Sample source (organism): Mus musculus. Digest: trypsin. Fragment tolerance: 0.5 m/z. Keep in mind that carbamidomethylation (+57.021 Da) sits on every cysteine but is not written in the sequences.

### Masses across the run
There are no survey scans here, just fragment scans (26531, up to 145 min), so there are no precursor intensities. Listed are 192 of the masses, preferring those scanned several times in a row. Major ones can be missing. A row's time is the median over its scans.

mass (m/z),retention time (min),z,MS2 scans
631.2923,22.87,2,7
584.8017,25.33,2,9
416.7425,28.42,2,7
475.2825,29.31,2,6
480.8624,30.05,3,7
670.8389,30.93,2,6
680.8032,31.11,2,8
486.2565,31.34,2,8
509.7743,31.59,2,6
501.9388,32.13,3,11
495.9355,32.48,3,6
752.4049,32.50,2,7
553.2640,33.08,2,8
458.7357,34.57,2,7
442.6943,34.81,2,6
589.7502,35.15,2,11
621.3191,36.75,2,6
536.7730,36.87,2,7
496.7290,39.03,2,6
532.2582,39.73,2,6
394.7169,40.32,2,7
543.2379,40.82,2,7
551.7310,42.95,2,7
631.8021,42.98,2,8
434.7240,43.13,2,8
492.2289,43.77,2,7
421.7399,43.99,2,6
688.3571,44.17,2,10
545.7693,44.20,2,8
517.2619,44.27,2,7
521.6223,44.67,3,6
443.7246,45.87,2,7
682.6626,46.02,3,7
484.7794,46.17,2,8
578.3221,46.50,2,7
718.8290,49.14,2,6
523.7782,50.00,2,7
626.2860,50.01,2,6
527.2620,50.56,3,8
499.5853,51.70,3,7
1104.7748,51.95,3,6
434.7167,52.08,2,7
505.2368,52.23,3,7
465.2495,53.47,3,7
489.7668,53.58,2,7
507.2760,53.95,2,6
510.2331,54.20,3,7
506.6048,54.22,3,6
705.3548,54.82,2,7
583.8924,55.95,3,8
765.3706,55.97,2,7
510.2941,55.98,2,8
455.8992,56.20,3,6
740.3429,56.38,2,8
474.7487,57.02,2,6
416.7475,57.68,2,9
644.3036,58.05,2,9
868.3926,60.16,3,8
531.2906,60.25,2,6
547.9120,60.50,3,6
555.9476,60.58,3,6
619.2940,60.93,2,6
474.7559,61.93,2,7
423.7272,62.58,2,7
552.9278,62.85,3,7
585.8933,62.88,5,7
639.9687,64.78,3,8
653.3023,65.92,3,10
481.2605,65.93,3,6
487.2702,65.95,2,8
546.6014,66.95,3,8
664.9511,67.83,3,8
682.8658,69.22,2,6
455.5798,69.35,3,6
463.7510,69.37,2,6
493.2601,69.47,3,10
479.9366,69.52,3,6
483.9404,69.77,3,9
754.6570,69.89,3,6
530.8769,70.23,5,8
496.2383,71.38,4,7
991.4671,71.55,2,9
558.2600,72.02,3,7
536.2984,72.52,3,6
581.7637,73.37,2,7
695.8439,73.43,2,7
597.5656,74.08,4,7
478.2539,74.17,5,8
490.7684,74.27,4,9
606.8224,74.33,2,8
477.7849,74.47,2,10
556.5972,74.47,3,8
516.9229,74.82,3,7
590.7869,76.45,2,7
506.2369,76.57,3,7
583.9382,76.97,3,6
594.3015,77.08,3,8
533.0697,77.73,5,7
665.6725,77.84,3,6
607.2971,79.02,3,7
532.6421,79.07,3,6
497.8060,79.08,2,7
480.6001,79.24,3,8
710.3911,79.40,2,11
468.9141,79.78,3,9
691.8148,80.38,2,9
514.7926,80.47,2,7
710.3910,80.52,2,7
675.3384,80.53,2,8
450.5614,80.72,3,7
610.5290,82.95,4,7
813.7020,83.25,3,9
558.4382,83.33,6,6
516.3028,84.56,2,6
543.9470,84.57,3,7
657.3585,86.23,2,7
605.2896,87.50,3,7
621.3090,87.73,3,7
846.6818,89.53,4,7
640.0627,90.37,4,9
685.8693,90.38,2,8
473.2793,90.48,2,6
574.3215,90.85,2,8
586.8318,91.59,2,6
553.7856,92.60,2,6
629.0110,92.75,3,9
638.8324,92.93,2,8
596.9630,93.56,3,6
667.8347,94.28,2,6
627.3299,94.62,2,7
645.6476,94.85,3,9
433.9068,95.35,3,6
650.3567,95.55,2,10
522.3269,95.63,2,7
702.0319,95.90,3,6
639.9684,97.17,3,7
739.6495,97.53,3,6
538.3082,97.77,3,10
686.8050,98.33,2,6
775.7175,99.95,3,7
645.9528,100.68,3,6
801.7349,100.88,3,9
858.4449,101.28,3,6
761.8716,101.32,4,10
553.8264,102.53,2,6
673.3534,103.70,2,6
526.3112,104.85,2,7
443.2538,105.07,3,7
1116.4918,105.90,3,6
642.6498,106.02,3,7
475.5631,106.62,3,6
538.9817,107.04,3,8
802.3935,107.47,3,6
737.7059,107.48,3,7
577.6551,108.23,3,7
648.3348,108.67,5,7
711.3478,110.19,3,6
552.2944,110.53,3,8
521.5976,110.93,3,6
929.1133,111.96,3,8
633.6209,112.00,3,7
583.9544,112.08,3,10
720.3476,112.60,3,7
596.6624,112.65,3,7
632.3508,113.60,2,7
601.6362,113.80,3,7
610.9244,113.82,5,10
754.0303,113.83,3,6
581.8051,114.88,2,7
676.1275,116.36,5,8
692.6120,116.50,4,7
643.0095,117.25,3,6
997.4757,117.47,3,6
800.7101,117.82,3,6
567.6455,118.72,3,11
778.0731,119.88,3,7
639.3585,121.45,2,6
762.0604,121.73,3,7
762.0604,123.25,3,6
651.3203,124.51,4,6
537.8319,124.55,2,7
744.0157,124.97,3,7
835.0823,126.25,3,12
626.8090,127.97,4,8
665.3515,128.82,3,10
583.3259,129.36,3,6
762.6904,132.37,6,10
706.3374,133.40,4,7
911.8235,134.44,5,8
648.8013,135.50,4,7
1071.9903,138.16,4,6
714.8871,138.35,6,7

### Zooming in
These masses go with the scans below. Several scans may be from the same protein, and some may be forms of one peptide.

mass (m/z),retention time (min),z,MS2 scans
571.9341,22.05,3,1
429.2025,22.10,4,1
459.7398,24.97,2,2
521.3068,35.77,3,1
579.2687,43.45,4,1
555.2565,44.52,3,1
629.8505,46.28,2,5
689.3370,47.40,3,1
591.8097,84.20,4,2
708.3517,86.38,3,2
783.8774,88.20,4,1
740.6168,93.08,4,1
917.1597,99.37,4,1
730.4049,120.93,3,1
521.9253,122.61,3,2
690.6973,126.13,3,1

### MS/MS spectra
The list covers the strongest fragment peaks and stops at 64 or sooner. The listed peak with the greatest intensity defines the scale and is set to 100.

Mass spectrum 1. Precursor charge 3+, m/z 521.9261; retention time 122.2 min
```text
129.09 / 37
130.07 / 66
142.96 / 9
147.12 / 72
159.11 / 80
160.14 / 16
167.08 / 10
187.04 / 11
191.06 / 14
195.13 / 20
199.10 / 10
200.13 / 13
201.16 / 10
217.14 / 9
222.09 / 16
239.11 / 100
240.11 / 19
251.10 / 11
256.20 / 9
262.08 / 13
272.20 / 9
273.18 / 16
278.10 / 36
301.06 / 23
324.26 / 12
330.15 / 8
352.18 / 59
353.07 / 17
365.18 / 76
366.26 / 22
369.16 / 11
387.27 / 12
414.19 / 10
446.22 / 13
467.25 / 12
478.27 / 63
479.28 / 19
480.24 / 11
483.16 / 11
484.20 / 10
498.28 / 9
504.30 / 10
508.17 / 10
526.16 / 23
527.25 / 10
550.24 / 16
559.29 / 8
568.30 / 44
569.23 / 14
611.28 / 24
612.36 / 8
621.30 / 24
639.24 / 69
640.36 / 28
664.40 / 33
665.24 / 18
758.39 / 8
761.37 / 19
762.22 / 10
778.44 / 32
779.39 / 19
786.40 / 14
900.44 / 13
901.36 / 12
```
Peak identities: no assignments
Call: unknown

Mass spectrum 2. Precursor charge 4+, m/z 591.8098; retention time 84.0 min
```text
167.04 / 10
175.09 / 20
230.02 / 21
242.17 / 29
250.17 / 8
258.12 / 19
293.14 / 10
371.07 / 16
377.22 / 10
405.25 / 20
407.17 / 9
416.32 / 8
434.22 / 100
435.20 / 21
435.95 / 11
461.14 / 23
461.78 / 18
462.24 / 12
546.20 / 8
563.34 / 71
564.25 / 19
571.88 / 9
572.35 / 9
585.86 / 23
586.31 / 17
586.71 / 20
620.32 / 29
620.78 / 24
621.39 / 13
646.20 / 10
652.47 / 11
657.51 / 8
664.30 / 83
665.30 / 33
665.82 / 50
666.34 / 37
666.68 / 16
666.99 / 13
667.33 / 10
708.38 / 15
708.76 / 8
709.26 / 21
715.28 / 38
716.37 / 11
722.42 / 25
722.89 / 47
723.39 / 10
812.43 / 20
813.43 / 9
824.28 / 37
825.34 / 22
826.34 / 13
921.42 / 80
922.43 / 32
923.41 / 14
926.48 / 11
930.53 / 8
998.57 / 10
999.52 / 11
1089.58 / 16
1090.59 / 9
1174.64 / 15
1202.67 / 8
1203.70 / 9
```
Peak identities:
  175.09 y1 +R
  377.22 y3 +TT
  434.22 y4 +G
  563.34 y5 +E
  664.30 y6 +T
  824.28 y7 +C
  921.42 y8 +P
  461.14 y8²⁺
  242.17 b2 +LK
  405.25 b3 +Y
  585.86 b10²⁺
  665.82 b11²⁺ +C
  722.89 b12²⁺ +L
  258.12 y2-H2O
  546.20 y5-NH3
  572.35 b5-H2O
  435.20 y4+i
  564.25 y5+i
  665.30 y6+i
  825.34 y7+i
  922.43 y8+i
Call: LKYGQTLRPICLPCTEGTTR [confident]
From: Complement factor B (Cfb, P04186)

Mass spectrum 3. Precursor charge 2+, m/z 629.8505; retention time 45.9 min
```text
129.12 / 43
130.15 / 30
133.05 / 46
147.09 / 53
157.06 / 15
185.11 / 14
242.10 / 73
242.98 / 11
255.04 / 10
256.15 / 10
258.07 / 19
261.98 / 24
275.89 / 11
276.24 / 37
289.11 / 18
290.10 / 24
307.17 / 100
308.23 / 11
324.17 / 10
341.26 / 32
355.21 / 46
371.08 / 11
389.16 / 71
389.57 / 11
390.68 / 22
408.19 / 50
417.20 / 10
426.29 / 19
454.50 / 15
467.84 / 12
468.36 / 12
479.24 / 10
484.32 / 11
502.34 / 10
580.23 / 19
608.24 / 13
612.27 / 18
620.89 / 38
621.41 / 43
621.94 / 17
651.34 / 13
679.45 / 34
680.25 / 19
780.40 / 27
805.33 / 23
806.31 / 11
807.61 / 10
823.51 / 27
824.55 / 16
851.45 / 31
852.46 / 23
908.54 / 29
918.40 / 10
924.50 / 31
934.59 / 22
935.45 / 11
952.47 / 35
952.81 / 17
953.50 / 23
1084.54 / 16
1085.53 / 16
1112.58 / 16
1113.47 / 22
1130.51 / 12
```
Peak identities:
  147.09 y1 +K
  307.17 y2 +C
  408.19 y3 +T
  479.24 y4 +A
  580.23 y5 +T
  805.33 y7 +PQ
  918.40 y8 +L
  185.11 b2 +AL
  341.26 b3 +R
  276.24 b5²⁺ +LP
  679.45 b6 +Q
  780.40 b7 +T
  851.45 b8 +A
  952.47 b9 +T
  1112.58 b10 +C
  129.12 y1-H2O
  289.11 y2-H2O
  290.10 y2-NH3
  324.17 b3-NH3
  934.59 b9-H2O
  157.06 a2
  426.29 a4
  823.51 a8
  1084.54 a10
  620.89 prec-H2O²⁺
  680.25 b6+i
  806.31 y7+i
  935.45 b9-H2O+i
Call: ALRLPQTATCK [confident]
From: Complement factor B (Cfb, P04186)

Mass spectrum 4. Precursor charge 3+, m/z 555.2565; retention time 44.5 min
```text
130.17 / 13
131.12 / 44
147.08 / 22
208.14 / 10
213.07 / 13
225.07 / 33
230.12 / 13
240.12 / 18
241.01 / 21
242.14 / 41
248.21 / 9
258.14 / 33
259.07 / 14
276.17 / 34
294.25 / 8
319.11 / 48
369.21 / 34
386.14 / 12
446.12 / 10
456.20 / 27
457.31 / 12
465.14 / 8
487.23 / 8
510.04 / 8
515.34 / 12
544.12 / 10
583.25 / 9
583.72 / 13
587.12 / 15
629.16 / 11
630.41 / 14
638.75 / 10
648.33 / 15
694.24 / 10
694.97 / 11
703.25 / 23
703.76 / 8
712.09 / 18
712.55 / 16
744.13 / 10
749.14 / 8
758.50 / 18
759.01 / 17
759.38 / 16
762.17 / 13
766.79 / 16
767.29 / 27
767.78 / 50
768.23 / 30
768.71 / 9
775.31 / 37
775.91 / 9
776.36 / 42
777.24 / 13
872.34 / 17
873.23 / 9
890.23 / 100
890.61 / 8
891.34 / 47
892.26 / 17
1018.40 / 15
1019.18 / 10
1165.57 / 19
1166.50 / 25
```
Peak identities:
  147.08 y1 +K
  276.17 y2 +E
  762.17 y6
  890.23 y7 +K
  446.12 y7²⁺
  1018.40 y8 +K
  510.04 y8²⁺
  638.75 y10²⁺ +EE
  703.25 y11²⁺ +E
  767.78 y12²⁺ +E
  694.97 b11²⁺
  487.23 y4-NH3
  241.01 b2-H2O
Call: EEEEEKKEEEVEK [confident]
From: Cyclic nucleotide-gated channel beta-1 (Cngb1, E1AZ71)

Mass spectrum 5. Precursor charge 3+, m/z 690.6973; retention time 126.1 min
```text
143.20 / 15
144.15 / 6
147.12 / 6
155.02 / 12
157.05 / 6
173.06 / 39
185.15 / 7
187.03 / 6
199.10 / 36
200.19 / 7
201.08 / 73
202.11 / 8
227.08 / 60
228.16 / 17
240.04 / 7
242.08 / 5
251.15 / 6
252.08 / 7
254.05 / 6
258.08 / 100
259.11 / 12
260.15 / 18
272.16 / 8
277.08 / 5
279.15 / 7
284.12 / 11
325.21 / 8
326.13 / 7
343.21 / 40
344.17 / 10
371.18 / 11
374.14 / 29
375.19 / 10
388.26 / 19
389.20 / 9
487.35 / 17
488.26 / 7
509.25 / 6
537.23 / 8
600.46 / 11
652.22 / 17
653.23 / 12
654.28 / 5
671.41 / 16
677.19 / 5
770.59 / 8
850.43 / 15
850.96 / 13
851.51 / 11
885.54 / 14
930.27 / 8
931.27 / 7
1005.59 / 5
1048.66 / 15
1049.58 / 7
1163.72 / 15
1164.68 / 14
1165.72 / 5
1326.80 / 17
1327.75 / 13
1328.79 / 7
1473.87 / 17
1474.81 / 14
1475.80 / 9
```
Peak identities:
  147.12 y1 +K
  260.15 y2 +L
  388.26 y3 +K
  487.35 y4 +V
  600.46 y5 +L
  671.41 y6 +A
  770.59 y7 +V
  885.54 y8 +D
  1048.66 y9 +Y
  1163.72 y10 +D
  1326.80 y11 +Y
  1473.87 y12 +F
  850.43 y14²⁺ +PE
  201.08 b2 +AE
  258.08 b3 +G
  371.18 b4 +I
  242.08 y2-H2O
  240.04 b3-H2O
  173.06 a2
  343.21 a4
  488.26 y4+i
  1049.58 y9+i
  1164.68 y10+i
  1327.75 y11+i
  1474.81 y12+i
Call: AEGIPEFYDYDVALVKLK [confident]
From: Complement factor B (Cfb, P04186)

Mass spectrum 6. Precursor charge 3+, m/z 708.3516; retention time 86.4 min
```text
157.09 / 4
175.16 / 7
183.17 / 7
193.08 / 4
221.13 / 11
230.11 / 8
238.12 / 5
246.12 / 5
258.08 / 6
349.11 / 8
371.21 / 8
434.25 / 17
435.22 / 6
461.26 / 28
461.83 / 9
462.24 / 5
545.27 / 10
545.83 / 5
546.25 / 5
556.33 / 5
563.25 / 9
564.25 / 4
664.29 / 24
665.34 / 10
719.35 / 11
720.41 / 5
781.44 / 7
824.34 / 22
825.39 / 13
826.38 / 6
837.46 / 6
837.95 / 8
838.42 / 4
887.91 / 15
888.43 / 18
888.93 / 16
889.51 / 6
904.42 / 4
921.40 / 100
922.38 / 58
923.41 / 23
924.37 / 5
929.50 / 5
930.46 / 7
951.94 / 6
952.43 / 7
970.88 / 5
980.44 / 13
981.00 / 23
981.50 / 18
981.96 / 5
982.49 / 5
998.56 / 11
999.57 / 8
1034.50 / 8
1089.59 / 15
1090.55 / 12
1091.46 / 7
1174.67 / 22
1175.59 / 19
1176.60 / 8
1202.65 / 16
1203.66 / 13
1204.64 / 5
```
Against scan 2, this peptide measures about 241.18 Da lighter. The peaks in common include that scan's y1, y4, y6, y7, y8 and y8²⁺.
Peak identities:
  175.16 y1 +R
  434.25 y4 +GTT
  664.29 y6 +TE
  824.34 y7 +C
  921.40 y8 +P
  461.26 y8²⁺
  1034.50 y9 +L
  837.46 y14²⁺
  888.43 y15²⁺ +T
  951.94 y16²⁺ +Q
  980.44 y17²⁺ +G
  221.13 b2 +YG
  349.11 b3 +Q
  719.35 b6 +TLR
  929.50 b8 +PI
  1089.59 b9 +C
  1202.65 b10 +L
  157.09 y1-H2O
  258.08 y2-H2O
  904.42 y8-NH3
  193.08 a2
  563.25 y5 or b5
  435.22 y4+i
  665.34 y6+i
  720.41 b6+i
  825.39 y7+i
  922.38 y8+i
  1090.55 b9+i
  1203.66 b10+i
Call: YGQTLRPICLPCTEGTTR [confident]
From: Complement factor B (Cfb, P04186)

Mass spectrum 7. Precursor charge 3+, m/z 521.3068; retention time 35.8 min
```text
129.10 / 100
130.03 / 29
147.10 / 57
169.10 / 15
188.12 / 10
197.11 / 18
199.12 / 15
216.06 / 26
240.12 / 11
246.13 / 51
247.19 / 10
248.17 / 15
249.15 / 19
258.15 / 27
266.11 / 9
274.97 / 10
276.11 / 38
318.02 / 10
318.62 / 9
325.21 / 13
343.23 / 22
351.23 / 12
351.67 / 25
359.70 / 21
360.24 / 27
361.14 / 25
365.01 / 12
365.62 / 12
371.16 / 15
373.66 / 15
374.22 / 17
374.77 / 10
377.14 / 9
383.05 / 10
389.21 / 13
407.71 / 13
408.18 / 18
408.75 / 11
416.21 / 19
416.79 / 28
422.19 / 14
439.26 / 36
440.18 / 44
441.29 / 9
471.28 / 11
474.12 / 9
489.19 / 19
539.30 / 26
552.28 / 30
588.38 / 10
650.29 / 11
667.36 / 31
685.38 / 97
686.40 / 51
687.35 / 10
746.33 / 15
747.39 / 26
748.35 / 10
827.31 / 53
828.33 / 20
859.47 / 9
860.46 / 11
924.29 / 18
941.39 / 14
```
Peak identities:
  147.10 y1 +K
  246.13 y2 +V
  361.14 y3 +D
  489.19 y4 +K
  588.38 y5 +V
  685.38 y6 +P
  266.11 b2 +QH
  439.26 b7²⁺
  129.10 y1-H2O
  471.28 y4-H2O
  377.14 b3-NH3
  746.33 b6-H2O
  373.66 b6-H2O²⁺
  859.47 b7-H2O
  343.23 y6²⁺ or y3-H2O
  686.40 y6+i
Call: QHKEQLLPVKDVK [confident]
From: Complement factor B (Cfb, P04186)

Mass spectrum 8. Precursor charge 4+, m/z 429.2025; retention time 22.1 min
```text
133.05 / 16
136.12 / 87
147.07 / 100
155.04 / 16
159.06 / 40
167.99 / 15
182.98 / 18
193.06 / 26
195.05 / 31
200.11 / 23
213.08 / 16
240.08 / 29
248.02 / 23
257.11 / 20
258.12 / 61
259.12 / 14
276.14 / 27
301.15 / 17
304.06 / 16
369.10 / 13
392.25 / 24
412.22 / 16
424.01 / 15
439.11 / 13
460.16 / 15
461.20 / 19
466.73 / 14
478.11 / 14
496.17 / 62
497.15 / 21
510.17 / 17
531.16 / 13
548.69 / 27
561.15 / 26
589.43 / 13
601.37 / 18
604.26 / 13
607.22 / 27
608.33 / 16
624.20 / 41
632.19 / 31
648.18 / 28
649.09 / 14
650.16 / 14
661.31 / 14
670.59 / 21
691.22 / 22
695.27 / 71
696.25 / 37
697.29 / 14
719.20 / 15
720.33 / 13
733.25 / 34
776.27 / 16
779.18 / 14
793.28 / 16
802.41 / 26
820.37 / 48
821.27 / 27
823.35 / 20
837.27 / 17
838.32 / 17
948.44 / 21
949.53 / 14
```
Peak identities:
  147.07 y1 +K
  276.14 y2 +E
  439.11 y3 +Y
  496.17 y4 +G
  624.20 y5 +Q
  695.27 y6 +A
  823.35 y7 +K
  412.22 y7²⁺
  159.06 b2 +AS
  604.26 b5 +CER
  719.20 b6 +D
  510.17 b9²⁺ +ATK
  258.12 y2-H2O
  607.22 y5-NH3
  691.22 a6
  136.12 imm Y
  497.15 y4+i
  696.25 y6+i
Call: ASCERDATKAQGYEK [confident]
From: Complement factor B (Cfb, P04186)

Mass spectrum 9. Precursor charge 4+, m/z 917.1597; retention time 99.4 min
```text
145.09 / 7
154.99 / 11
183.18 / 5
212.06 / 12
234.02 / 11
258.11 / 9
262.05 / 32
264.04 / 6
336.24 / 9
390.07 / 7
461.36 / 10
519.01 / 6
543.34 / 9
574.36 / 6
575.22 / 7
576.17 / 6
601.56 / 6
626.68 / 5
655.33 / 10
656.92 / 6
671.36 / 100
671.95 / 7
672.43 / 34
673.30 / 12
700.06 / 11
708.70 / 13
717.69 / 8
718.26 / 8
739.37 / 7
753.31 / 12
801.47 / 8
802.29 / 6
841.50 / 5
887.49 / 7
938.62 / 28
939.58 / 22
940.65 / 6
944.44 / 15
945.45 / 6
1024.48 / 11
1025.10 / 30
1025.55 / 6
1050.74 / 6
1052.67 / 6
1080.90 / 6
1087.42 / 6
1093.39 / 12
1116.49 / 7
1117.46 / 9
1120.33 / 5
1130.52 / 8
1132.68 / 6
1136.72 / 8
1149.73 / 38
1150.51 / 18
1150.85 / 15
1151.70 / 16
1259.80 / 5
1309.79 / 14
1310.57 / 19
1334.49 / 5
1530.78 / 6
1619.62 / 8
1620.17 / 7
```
Peak identities: no assignments
Call: unidentified

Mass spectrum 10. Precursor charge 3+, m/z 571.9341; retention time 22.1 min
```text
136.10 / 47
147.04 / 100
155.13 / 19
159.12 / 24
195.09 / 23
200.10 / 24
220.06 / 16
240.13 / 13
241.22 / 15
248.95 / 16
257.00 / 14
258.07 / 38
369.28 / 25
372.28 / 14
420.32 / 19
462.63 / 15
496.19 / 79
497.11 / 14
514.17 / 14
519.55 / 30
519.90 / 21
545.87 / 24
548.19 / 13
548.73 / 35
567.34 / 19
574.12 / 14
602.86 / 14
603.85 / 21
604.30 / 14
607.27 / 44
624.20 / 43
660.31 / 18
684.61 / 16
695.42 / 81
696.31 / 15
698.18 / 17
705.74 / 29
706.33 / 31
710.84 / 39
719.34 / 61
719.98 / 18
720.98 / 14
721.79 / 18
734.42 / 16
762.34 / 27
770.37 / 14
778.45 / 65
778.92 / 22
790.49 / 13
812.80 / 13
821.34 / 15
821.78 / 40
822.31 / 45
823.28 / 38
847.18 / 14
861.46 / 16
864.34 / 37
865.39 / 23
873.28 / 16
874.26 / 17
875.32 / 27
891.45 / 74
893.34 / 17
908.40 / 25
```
The same neutral mass as scan 8, in a different charge state and at about the same time. Shared peaks include scan 8's b2, b5, b6, y1, y4, y5 and y6.
Peak identities:
  147.04 y1 +K
  496.19 y4 +GYE
  624.20 y5 +Q
  695.42 y6 +A
  462.63 y8²⁺ +TK
  698.18 y12²⁺
  778.45 y13²⁺ +C
  822.31 y14²⁺ +S
  159.12 b2 +AS
  604.30 b5 +CER
  719.34 b6 +D
  891.45 b8 +AT
  545.87 b10²⁺ +KA
  719.98 b13²⁺ +QGY
  710.84 b13-H2O²⁺
  136.10 imm Y
  497.11 y4+i
  696.31 y6+i
Call: ASCERDATKAQGYEK [confident]
From: Complement factor B (Cfb, P04186)

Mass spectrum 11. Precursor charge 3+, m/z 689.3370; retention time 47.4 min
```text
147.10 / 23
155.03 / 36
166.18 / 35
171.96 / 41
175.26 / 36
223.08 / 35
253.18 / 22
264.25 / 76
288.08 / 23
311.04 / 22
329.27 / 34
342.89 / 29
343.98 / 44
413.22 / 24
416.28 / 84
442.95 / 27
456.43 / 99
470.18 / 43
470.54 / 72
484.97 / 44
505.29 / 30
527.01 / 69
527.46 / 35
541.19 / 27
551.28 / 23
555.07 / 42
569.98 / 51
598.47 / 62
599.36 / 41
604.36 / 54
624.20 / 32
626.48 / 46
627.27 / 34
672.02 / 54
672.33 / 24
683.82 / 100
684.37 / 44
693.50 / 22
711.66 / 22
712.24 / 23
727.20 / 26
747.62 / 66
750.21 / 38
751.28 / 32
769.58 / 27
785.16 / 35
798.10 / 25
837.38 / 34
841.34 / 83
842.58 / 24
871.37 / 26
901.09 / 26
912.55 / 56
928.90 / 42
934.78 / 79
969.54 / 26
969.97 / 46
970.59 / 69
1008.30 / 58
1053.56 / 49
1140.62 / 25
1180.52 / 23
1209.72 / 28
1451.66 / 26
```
Peak identities:
  175.26 y1 +R
  288.08 y2 +L
  527.46 y5 +PAA
  264.25 y5²⁺
  598.47 y6 +A
  727.20 y7 +E
  912.55 y10 +AGG
  969.97 y22²⁺
  329.27 b3 +QAE
  413.22 y4-NH3
  311.04 b3-H2O
  1451.66 b17-NH3
  171.96 a2
  841.34 y9 or y19²⁺
Call: QAEGGERGSGPAGAGGEAPAALR [confident]
From: Exosome complex component MTR3 (Exosc6, Q8BTW3)

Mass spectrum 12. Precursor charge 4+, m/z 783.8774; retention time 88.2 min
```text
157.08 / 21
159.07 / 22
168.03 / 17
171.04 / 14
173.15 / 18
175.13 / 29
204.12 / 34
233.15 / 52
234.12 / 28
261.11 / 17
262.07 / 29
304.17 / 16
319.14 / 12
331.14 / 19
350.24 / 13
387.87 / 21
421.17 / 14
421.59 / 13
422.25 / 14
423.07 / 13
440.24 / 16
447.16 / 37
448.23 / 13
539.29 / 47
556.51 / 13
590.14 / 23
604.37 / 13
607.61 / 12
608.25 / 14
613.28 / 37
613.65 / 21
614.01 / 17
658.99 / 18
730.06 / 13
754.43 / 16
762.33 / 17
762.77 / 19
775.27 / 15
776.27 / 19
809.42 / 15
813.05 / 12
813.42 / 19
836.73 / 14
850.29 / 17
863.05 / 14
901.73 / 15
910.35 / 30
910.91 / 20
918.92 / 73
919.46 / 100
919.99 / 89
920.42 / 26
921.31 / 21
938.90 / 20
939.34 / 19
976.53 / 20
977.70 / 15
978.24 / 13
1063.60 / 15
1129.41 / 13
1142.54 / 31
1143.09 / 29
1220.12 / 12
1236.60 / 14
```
Peak identities:
  175.13 y1 +R
  440.24 y3 +HK
  539.29 y4 +V
  919.46 y8
  1063.60 y10 +SG
  762.77 y14²⁺
  813.42 y15²⁺ +T
  918.92 y17²⁺ +PN[+0.9840]
  613.28 y17³⁺
  1142.54 y21²⁺
  261.11 b2 +FL
  421.17 b3 +C
  850.29 b8
  978.24 b18²⁺
  157.08 y1-H2O
  233.15 a2
  608.25 a6
  976.53 y9 or y18²⁺
Call: FLCTGGVDPYADPN[+0.9840]TCKGDSGGPLIVHKR [possible]
From: Complement factor B (Cfb, P04186), if the peptide is right

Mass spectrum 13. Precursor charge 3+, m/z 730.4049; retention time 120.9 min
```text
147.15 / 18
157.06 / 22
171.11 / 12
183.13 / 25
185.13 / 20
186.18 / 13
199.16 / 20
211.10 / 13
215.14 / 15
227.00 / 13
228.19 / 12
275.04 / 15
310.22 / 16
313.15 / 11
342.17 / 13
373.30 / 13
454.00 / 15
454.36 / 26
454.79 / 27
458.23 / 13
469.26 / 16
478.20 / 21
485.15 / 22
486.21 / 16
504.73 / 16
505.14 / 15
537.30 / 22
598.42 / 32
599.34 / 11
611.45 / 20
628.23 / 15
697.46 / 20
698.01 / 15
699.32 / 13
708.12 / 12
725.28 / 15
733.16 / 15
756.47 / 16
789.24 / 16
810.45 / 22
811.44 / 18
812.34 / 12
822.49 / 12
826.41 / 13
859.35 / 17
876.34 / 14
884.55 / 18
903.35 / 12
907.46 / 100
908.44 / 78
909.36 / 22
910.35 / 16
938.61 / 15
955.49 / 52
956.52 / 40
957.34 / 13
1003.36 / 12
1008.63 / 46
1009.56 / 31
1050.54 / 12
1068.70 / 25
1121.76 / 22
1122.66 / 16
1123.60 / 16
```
Peak identities:
  147.15 y1 +K
  310.22 y2 +Y
  537.30 y4 +NI
  810.45 y6 +LC
  907.46 y7 +P
  454.36 y7²⁺
  1008.63 y8 +T
  1121.76 y9 +L
  733.16 y12²⁺ +TEI
  1003.36 y18²⁺
  185.13 b2 +AL
  611.45 b6
  955.49 b10
  1068.70 b11 +I
  469.26 b10-H2O²⁺
  697.46 y5 or a8
  956.52 b10+i
  1009.56 y8+i
  1122.66 y9+i
Call: ALKANLGGTEILTPLCNIYK [confident]
From: von Willebrand factor A domain-containing protein 5A (Vwa5a, Q99KC8)

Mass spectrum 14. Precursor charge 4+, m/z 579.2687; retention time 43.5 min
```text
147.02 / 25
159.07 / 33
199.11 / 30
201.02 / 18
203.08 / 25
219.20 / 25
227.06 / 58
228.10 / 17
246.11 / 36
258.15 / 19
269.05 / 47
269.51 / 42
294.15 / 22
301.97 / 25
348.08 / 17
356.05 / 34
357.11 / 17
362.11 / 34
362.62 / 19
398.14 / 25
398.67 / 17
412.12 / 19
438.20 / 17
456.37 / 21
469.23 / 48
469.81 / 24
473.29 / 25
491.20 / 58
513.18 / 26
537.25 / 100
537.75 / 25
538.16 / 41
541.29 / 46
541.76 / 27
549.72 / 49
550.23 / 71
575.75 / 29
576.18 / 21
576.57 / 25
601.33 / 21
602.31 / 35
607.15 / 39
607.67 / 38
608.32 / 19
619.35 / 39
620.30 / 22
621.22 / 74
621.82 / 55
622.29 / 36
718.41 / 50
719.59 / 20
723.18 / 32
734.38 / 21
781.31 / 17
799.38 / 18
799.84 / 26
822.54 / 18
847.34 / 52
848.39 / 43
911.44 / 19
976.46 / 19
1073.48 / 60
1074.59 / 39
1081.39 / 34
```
Peak identities:
  147.02 y1 +K
  491.20 y4 +SKE
  246.11 y4²⁺
  619.35 y5 +Q
  718.41 y6 +V
  847.34 y7 +E
  976.46 y8 +E
  1073.48 y9 +P
  537.75 y9²⁺
  294.15 b2 +HR
  269.05 b4²⁺ +QD
  723.18 b5 +W
  362.11 b5²⁺
  469.23 b7²⁺ +VD
  1081.39 b9 +SG
  541.29 b9²⁺
  621.22 b10²⁺ +C
  734.38 b12²⁺ +PE
  258.15 y2-H2O
  473.29 y4-H2O
  601.33 y5-H2O
  412.12 y10³⁺ or b6²⁺
  159.07 imm W
  719.59 y6+i
  1074.59 y9+i
Call: HRQDWVDSGCPEEVQSKEK [confident]
From: Plexin domain-containing protein 2 (Plxdc2, Q9DC11)

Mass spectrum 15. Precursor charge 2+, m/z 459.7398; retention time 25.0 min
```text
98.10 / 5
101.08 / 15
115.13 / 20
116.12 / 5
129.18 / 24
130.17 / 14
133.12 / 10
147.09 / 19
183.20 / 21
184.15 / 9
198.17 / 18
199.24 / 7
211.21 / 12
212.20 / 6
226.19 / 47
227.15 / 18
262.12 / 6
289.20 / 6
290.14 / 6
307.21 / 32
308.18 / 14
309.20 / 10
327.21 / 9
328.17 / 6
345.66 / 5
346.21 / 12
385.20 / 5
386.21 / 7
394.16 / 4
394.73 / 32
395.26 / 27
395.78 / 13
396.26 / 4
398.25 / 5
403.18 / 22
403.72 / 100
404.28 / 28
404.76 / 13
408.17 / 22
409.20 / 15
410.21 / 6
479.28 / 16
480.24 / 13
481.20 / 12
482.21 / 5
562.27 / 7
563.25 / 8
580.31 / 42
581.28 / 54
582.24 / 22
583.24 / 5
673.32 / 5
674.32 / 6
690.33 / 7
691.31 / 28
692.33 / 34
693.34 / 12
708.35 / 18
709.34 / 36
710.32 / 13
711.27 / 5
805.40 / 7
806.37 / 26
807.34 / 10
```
Against scan 3, the neutral mass is about 340.22 Da lighter. Recurring here: scan 3's y1, y2, y3, y4, y5 and y7.
Peak identities:
  147.09 y1 +K
  307.21 y2 +C
  408.17 y3 +T
  479.28 y4 +A
  580.31 y5 +T
  708.35 y6 +Q
  805.40 y7 +P
  403.18 y7²⁺
  211.21 b2 +LP
  129.18 y1-H2O
  289.20 y2-H2O
  290.14 y2-NH3
  562.27 y5-H2O
  563.25 y5-NH3
  690.33 y6-H2O
  691.31 y6-NH3
  183.20 a2
Call: LPQTATCK [confident]
From: Complement factor B (Cfb, P04186)

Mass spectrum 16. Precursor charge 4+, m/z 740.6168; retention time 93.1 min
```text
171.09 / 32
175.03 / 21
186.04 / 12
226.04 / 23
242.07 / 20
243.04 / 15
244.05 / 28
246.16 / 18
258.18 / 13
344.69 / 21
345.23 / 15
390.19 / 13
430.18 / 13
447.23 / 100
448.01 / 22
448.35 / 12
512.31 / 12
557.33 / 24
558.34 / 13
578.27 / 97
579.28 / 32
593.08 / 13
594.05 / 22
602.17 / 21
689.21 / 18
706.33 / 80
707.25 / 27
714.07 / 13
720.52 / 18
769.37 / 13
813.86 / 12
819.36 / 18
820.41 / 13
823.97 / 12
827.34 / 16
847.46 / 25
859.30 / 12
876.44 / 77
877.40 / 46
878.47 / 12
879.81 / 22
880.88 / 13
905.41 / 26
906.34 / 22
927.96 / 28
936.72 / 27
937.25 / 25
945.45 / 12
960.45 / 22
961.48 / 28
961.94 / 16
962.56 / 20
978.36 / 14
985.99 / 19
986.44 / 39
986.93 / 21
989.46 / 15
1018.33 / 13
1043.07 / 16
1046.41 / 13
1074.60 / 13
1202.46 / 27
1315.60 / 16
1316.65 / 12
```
Peak identities:
  175.03 y1 +R
  390.19 y3 +TN
  447.23 y4 +G
  578.27 y5 +M
  706.33 y6 +Q
  819.36 y7 +L
  876.44 y8 +G
  989.46 y9 +I
  244.05 b2 +EN
  171.09 b3²⁺ +P
  960.45 b8
  1074.60 b9 +N
  1202.46 b10 +Q
  1315.60 b11 +L
  936.72 b16²⁺
  986.44 b17²⁺ +V
  430.18 y4-NH3
  226.04 b2-H2O
  827.34 b7-H2O
  879.81 y16²⁺ or b15²⁺
  579.28 y5+i
  707.25 y6+i
  877.40 y8+i
  1316.65 b11+i
Call: ENPRNFSDNQLQEGKNVIGLQMGTNR [confident]
From: Transgelin-2 (Tagln2, Q9WVA4)

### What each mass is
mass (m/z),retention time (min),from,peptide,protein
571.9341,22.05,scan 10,ASCERDATKAQGYEK,Cfb
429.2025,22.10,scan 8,ASCERDATKAQGYEK,Cfb
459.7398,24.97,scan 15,LPQTATCK,Cfb
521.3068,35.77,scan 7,QHKEQLLPVKDVK,Cfb
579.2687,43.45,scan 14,HRQDWVDSGCPEEVQSKEK,Plxdc2
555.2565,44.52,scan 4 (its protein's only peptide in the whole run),EEEEEKKEEEVEK,Cngb1 (rests on one peptide)
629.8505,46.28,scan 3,ALRLPQTATCK,Cfb
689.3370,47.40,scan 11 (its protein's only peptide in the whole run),QAEGGERGSGPAGAGGEAPAALR,Exosc6 (rests on one peptide)
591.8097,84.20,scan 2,LKYGQTLRPICLPCTEGTTR,Cfb
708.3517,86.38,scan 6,YGQTLRPICLPCTEGTTR,Cfb
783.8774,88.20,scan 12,FLCTGGVDPYADPN[+0.9840]TCKGDSGGPLIVHKR (only a guess),"Cfb, if the peptide is right"
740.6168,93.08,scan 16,ENPRNFSDNQLQEGKNVIGLQMGTNR,Tagln2
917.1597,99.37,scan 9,unassigned,-
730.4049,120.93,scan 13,ALKANLGGTEILTPLCNIYK,Vwa5a
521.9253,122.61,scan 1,unassigned,-
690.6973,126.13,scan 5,AEGIPEFYDYDVALVKLK,Cfb

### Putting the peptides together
- Scans 2, 3, 5, 6, 7, 8, 10 and 15: 7 peptides of Complement factor B (Cfb, P04186). These scans cover residues 563-580, 583-626 and 651-665 of its 761 residues. Scan 12 may belong here too.